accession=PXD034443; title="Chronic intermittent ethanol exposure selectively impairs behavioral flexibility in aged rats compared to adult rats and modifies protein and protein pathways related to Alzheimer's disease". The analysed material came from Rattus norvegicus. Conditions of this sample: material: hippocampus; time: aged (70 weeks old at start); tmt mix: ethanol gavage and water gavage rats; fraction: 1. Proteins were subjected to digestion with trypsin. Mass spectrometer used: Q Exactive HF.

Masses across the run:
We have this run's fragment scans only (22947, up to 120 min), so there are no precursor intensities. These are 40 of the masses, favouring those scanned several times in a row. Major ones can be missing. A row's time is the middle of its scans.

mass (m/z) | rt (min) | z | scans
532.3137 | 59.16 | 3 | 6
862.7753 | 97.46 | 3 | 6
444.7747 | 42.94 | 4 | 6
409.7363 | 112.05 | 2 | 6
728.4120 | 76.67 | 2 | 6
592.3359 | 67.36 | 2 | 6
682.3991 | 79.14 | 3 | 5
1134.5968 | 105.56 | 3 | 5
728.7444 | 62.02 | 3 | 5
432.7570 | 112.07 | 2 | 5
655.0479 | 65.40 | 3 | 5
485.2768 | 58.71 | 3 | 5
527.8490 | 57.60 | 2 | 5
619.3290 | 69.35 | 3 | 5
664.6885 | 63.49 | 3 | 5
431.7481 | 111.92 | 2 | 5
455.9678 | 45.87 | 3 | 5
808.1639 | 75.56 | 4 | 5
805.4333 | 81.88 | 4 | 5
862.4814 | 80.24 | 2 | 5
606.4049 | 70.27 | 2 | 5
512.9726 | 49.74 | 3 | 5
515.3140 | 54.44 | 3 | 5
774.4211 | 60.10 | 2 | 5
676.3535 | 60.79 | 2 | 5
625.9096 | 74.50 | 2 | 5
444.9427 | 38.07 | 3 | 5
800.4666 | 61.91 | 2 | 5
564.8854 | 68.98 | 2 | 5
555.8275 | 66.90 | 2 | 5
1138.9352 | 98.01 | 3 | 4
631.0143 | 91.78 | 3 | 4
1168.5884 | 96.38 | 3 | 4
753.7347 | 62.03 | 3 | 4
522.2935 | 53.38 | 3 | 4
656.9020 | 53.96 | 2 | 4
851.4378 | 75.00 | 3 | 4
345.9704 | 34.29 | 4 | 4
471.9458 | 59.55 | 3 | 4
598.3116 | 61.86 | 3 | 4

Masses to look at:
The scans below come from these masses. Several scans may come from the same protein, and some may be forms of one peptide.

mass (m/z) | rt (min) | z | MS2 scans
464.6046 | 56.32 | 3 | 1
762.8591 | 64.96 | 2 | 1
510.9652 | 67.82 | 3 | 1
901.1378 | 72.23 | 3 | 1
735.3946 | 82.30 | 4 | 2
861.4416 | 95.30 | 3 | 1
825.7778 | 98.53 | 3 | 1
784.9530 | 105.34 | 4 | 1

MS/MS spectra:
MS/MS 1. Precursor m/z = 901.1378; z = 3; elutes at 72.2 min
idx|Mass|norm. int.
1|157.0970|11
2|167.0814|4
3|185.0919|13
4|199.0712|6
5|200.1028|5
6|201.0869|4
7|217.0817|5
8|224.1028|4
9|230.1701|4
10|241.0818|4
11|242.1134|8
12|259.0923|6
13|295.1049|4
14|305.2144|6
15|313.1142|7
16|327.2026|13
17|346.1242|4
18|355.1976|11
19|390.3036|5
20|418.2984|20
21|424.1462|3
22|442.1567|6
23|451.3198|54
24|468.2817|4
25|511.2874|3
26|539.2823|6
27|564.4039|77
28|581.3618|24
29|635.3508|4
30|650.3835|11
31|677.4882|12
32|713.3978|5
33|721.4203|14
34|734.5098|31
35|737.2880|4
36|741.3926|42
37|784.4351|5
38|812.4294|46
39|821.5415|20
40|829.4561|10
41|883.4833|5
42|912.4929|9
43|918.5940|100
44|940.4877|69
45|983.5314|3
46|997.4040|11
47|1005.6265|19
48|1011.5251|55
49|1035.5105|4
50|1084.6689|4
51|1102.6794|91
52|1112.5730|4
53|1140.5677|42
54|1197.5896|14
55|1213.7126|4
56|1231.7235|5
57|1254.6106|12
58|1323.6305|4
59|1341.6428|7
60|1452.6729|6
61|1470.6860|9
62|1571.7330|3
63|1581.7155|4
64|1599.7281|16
Likeliest peptide: (tmtpro)-LYC(cam)AQAEGGSEEPSPSGILK(tmtpro)
Chance of being right: 99%
Alternatives: none in contention
Interpreted peaks: 451.32 (y1), 564.40 (y2), 677.49 (y3), 734.51 (y4), 821.54 (y5), 918.59 (y6), 1005.63 (y7), 1102.68 (y8), 1231.72 (y9), 418.30 (b1), 581.36 (b2), 741.39 (b3), 812.43 (b4), 940.49 (b5), 1011.53 (b6), 1140.57 (b7), 1197.59 (b8), 1254.61 (b9), 1341.64 (b10), 1470.69 (b11), 1599.73 (b12), 1084.67 (y8-H2O), 1213.71 (y9-H2O), 1323.63 (b10-H2O), 1452.67 (b11-H2O), 1581.72 (b12-H2O), 390.30 (a1), 713.40 (a3), 784.44 (a4), 912.49 (a5), 983.53 (a6), 1112.57 (a7), 1571.73 (a12), 157.10 (PS-CO internal), 167.08 (PS-H2O internal), 185.09 (PS internal), 199.07 (SE-H2O internal), 200.10 (AQ internal), 201.09 (AE internal), 217.08 (SE internal), 224.10 (PSG-H2O internal), 241.08 (EE-H2O internal), 242.11 (PSG internal), 259.09 (EE internal), 346.12 (SEE internal), 355.20 (PSGI internal), 468.28 (PSGIL internal), 539.28 (PSPSGI internal), 305.21 (whole tag)

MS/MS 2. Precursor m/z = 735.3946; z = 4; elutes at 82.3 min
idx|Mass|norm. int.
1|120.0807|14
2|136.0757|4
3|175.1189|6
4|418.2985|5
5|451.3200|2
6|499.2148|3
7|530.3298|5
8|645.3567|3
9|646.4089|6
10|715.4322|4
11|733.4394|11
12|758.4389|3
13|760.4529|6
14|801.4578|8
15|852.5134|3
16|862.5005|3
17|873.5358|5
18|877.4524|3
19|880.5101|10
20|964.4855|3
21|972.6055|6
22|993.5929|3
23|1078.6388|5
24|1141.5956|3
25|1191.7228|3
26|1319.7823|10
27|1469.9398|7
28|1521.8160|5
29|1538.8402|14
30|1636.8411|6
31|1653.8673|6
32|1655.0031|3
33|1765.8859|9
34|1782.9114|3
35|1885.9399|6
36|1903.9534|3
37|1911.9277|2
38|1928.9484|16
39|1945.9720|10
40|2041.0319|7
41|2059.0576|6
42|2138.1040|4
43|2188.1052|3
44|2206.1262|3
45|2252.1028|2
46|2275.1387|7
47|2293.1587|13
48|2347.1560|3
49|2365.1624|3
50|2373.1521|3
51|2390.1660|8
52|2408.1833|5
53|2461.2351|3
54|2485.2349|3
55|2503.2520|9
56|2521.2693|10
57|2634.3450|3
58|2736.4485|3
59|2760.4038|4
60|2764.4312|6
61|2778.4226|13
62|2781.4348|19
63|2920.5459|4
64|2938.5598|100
Likeliest peptide: (tmtpro)-LLDSFIYEDQIRPQDRDELLR
Chance of being right: 99%
Alternatives: none in contention
Interpreted peaks: 175.12 (y1), 530.33 (y4), 645.36 (y5), 801.46 (y6), 1141.60 (y9), 1538.84 (y12), 1653.87 (y13), 1782.91 (y14), 1945.97 (y15), 2059.06 (y16), 2206.13 (y17), 2293.16 (y18), 2408.18 (y19), 2521.27 (y20), 418.30 (b1), 646.41 (b3), 733.44 (b4), 880.51 (b5), 993.59 (b6), 2138.10 (b15), 2764.43 (b20), 1521.82 (y12-NH3), 1636.84 (y13-NH3), 1765.89 (y14-NH3), 1928.95 (y15-NH3), 964.49 (y15-H2O++), 2041.03 (y16-H2O), 2188.11 (y17-H2O), 2275.14 (y18-H2O), 2390.17 (y19-H2O), 2503.25 (y20-H2O), 715.43 (b4-H2O), 862.50 (b5-H2O), 2634.35 (b19-NH3), 852.51 (a5), 2736.45 (a20), 2938.56 (precursor), 120.08 (imm F), 136.08 (imm Y)

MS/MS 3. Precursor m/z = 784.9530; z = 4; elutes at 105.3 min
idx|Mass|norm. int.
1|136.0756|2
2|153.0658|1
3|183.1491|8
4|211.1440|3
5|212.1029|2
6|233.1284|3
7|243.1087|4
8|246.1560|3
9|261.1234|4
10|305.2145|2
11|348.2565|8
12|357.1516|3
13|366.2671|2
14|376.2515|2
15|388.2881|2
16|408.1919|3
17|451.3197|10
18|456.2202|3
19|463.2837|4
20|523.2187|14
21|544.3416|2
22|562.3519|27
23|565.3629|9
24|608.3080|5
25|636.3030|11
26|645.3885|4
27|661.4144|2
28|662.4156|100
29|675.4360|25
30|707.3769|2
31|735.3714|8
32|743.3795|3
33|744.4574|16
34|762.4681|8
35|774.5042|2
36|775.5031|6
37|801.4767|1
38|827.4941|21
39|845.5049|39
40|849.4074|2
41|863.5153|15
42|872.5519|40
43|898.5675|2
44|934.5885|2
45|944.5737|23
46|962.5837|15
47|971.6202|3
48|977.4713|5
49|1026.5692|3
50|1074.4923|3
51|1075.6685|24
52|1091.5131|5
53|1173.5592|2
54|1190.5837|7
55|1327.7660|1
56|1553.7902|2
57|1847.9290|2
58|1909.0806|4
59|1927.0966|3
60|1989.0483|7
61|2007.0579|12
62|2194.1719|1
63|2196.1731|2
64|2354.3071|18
Likeliest peptide: (tmtpro)-ASVLSTVLPYFDLVNQNVPIPNK(tmtpro)
Chance of being right: 99%
Alternatives: none in contention
Interpreted peaks: 451.32 (y1), 565.36 (y2), 662.42 (y3), 775.50 (y4), 872.55 (y5), 971.62 (y6), 1327.77 (y9), 376.25 (b1), 463.28 (b2), 562.35 (b3), 675.44 (b4), 762.47 (b5), 863.52 (b6), 962.58 (b7), 1075.67 (b8), 645.39 (y3-NH3), 544.34 (b3-H2O), 744.46 (b5-H2O), 845.50 (b6-H2O), 944.57 (b7-H2O), 348.26 (a1), 934.59 (a7), 183.15 (LP-CO internal), 211.14 (LP internal), 212.10 (PN internal), 233.13 (PY-CO internal), 243.11 (NQ internal), 261.12 (PY internal), 357.15 (NQN internal), 408.19 (PYF internal), 456.22 (VNQN internal), 523.22 (PYFD internal), 636.30 (PYFDL internal), 735.37 (PYFDLV internal), 136.08 (imm Y), 305.21 (whole tag)

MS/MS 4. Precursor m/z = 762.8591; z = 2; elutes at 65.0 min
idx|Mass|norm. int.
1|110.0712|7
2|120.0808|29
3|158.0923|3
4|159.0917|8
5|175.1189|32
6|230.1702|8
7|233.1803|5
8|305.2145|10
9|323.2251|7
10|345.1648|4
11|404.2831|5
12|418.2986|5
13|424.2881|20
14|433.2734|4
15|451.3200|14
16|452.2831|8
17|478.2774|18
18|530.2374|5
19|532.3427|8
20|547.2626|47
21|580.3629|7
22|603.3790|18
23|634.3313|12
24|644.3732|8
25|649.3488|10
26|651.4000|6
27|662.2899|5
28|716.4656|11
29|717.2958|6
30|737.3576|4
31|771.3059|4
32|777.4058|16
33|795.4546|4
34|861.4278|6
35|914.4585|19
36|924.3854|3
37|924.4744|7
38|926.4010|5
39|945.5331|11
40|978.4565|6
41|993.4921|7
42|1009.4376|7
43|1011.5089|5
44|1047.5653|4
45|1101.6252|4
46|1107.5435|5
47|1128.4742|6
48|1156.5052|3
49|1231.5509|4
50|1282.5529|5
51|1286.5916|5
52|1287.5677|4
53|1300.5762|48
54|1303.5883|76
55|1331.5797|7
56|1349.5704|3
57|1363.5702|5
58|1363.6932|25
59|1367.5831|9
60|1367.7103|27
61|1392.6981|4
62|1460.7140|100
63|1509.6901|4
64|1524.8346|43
Likeliest peptide: (tmtpro)-FM(ox)YTDWADR
Chance of being right: 99%
Alternatives: none in contention
Interpreted peaks: 175.12 (y1), 547.26 (y4), 662.29 (y5), 926.40 (y7), 452.28 (b1), 978.46 (b5), 158.09 (y1-NH3), 530.24 (y4-NH3), 1009.44 (y8-CH4SO), 914.46 (b5-CH4SO), 424.29 (a1), 120.08 (imm F), 159.09 (imm W), 305.21 (whole tag)

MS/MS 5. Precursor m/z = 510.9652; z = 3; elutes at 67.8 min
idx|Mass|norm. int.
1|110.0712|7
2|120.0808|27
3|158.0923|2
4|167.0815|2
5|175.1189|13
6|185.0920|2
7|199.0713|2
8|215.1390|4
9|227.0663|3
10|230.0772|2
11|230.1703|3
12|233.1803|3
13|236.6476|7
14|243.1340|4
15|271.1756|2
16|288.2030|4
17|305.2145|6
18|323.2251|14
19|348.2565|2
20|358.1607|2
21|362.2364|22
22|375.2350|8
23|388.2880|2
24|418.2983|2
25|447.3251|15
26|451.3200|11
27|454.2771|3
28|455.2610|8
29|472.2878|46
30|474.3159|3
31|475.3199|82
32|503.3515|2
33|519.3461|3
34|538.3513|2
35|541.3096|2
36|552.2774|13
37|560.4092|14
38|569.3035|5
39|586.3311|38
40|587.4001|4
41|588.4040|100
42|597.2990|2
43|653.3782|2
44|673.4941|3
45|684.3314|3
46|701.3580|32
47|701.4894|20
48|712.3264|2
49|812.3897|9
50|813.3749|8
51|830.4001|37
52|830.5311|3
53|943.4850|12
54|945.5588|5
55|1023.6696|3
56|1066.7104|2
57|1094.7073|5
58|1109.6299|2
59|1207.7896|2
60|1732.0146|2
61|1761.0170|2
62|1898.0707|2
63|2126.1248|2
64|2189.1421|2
Likeliest peptide: (tmtpro)-GLLLEDNPSIR
Chance of being right: 99%
Alternatives: none in contention
Interpreted peaks: 175.12 (y1), 288.20 (y2), 375.24 (y3), 472.29 (y4), 236.65 (y4++), 586.33 (y5), 701.36 (y6), 830.40 (y7), 943.49 (y8), 362.24 (b1), 475.32 (b2), 588.40 (b3), 701.49 (b4), 830.53 (b5), 945.56 (b6), 158.09 (y1-NH3), 271.18 (y2-NH3), 454.28 (y4-H2O), 455.26 (y4-NH3), 569.30 (y5-NH3), 684.33 (y6-NH3), 812.39 (y7-H2O), 813.37 (y7-NH3), 447.33 (a2), 560.41 (a3), 673.49 (a4), 167.08 (PS-H2O internal), 185.09 (PS internal), 215.14 (LE-CO internal), 230.08 (DN internal), 243.13 (LE internal), 358.16 (LED internal), 305.21 (whole tag)

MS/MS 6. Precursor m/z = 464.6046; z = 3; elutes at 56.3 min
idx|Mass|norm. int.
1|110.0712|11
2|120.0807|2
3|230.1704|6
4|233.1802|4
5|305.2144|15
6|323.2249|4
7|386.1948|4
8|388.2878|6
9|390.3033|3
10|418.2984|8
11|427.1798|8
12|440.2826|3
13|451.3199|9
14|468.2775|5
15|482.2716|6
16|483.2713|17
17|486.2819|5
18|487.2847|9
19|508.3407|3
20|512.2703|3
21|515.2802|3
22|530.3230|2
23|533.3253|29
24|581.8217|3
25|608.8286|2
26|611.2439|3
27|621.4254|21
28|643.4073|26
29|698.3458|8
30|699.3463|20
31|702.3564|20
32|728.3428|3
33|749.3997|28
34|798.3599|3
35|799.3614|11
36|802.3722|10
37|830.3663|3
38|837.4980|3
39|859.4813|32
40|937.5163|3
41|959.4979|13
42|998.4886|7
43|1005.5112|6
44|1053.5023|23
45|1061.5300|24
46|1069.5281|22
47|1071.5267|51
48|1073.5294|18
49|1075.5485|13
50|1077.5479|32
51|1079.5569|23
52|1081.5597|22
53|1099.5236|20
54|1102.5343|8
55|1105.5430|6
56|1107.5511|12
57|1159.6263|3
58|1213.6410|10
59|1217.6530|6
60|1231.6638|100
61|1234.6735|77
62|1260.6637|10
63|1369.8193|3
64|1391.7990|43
Likeliest peptide: (tmtpro)-IDTDLGK(tmtpro) and a sodium ion in place of a proton (+21.982 Da), position not fixed by the fragments
Chance of being right: 40%
Alternatives: none in contention
Interpreted peaks: 451.32 (y1), 508.34 (y2), 621.43 (y3), 859.48 (y5), 418.30 (b1), 533.33 (b2), 390.30 (a1), 1391.80 (precursor), 305.21 (whole tag)

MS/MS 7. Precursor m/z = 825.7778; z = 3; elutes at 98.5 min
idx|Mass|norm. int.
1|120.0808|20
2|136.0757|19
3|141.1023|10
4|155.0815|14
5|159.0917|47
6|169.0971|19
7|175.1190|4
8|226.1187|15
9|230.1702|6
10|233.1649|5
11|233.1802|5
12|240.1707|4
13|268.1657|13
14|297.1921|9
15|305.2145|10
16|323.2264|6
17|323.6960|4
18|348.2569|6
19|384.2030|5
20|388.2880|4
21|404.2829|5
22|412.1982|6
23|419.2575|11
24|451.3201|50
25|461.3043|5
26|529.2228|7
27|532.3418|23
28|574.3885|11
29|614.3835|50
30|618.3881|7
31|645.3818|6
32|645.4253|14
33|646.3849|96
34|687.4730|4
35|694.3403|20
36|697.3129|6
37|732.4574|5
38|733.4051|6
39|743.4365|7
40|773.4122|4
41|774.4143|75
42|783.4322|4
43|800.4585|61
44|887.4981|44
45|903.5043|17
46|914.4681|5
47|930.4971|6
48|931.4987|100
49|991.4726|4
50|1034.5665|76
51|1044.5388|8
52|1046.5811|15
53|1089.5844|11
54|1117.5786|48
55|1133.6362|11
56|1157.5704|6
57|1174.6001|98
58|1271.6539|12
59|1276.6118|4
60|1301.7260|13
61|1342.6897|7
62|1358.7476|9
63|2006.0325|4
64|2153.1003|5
Likeliest peptide: (tmtpro)-NLNPGMWGPAVFLC(cam)YK(tmtpro)
Chance of being right: 99%
Alternatives: none in contention
Interpreted peaks: 451.32 (y1), 614.38 (y2), 774.41 (y3), 887.50 (y4), 1034.57 (y5), 1133.64 (y6), 1301.73 (y8), 1358.75 (y9), 419.26 (b1), 532.34 (b2), 646.38 (b3), 743.44 (b4), 800.46 (b5), 931.50 (b6), 1117.58 (b7), 1174.60 (b8), 1271.65 (b9), 1342.69 (b10), 783.43 (b5-NH3), 914.47 (b6-NH3), 1157.57 (b8-NH3), 618.39 (a3), 903.50 (a6), 1089.58 (a7), 141.10 (PA-CO internal), 155.08 (PG internal), 169.10 (PA internal), 226.12 (GPA internal), 268.17 (PAV internal), 412.20 (WGPA internal), 529.22 (PGMWG internal), 120.08 (imm F), 136.08 (imm Y), 159.09 (imm W), 305.21 (whole tag)

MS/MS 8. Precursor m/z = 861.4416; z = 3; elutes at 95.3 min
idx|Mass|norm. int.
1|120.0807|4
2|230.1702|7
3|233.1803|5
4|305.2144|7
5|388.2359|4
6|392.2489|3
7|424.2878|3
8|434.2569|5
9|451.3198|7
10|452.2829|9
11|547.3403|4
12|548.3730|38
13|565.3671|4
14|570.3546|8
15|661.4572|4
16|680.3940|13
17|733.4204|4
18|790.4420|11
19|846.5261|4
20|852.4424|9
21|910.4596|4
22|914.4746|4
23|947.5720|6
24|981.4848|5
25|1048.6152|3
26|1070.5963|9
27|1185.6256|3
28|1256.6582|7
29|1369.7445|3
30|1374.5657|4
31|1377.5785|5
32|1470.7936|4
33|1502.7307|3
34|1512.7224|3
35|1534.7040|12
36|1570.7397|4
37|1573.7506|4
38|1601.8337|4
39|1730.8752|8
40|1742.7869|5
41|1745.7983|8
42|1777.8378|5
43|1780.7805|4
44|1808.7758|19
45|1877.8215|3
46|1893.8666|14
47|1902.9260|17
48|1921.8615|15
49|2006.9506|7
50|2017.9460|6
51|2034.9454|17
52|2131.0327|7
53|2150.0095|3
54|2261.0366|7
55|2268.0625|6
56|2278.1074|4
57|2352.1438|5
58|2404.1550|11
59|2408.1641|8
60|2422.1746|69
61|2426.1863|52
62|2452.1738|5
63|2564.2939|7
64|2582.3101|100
Likeliest peptide: (tmtpro)-FLDGDEMTLADC(cam)NLLPK(tmtpro) + a sodium ion in place of a proton (+21.982 Da) (site open)
Chance of being right: 90%
Alternatives: none in contention
Interpreted peaks: 451.32 (y1), 548.37 (y2), 661.46 (y3), 1048.62 (y6), 1185.63 (y7), 1256.66 (y8), 1369.74 (y9), 1470.79 (y10), 1601.83 (y11), 1730.88 (y12), 1902.93 (y14), 2017.95 (y15), 2131.03 (y16), 452.28 (b1), 565.37 (b2), 680.39 (b3), 852.44 (b5), 981.48 (b6), 1534.70 (b11), 1808.78 (b13), 1921.86 (b14), 2034.95 (b15), 424.29 (a1), 1780.78 (a13), 1893.87 (a14), 2006.95 (a15), 2582.31 (precursor), 120.08 (imm F), 305.21 (whole tag)

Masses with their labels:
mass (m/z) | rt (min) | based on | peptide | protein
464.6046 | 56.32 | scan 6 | (tmtpro)-IDTDLGK(tmtpro) and a sodium ion in place of a proton (+21.982 Da), position not fixed by the fragments (only a guess) | Sdhb, if the peptide is right
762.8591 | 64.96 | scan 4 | (tmtpro)-FM(ox)YTDWADR | Nlgn3 (or a close relative)
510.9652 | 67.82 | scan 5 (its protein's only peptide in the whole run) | (tmtpro)-GLLLEDNPSIR | Eml5 (rests on one peptide)
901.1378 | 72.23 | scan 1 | (tmtpro)-LYC(cam)AQAEGGSEEPSPSGILK(tmtpro) | Slc4a1
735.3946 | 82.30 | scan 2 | (tmtpro)-LLDSFIYEDQIRPQDRDELLR | Slc4a1
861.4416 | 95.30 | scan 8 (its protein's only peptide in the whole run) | (tmtpro)-FLDGDEMTLADC(cam)NLLPK(tmtpro) with a sodium ion in place of a proton (+21.982 Da) (unlocalised) | Clic4 (rests on one peptide)
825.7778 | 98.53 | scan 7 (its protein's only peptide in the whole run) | (tmtpro)-NLNPGMWGPAVFLC(cam)YK(tmtpro) | Dennd4b (rests on one peptide)
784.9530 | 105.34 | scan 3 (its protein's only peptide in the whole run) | (tmtpro)-ASVLSTVLPYFDLVNQNVPIPNK(tmtpro) | Moxd1 (rests on one peptide)

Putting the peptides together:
- Scans 1 and 2: 2 peptides of Band 3 anion transport protein (Slc4a1, P23562). These scans cover residues 149-169 and 213-232 of its 927 residues.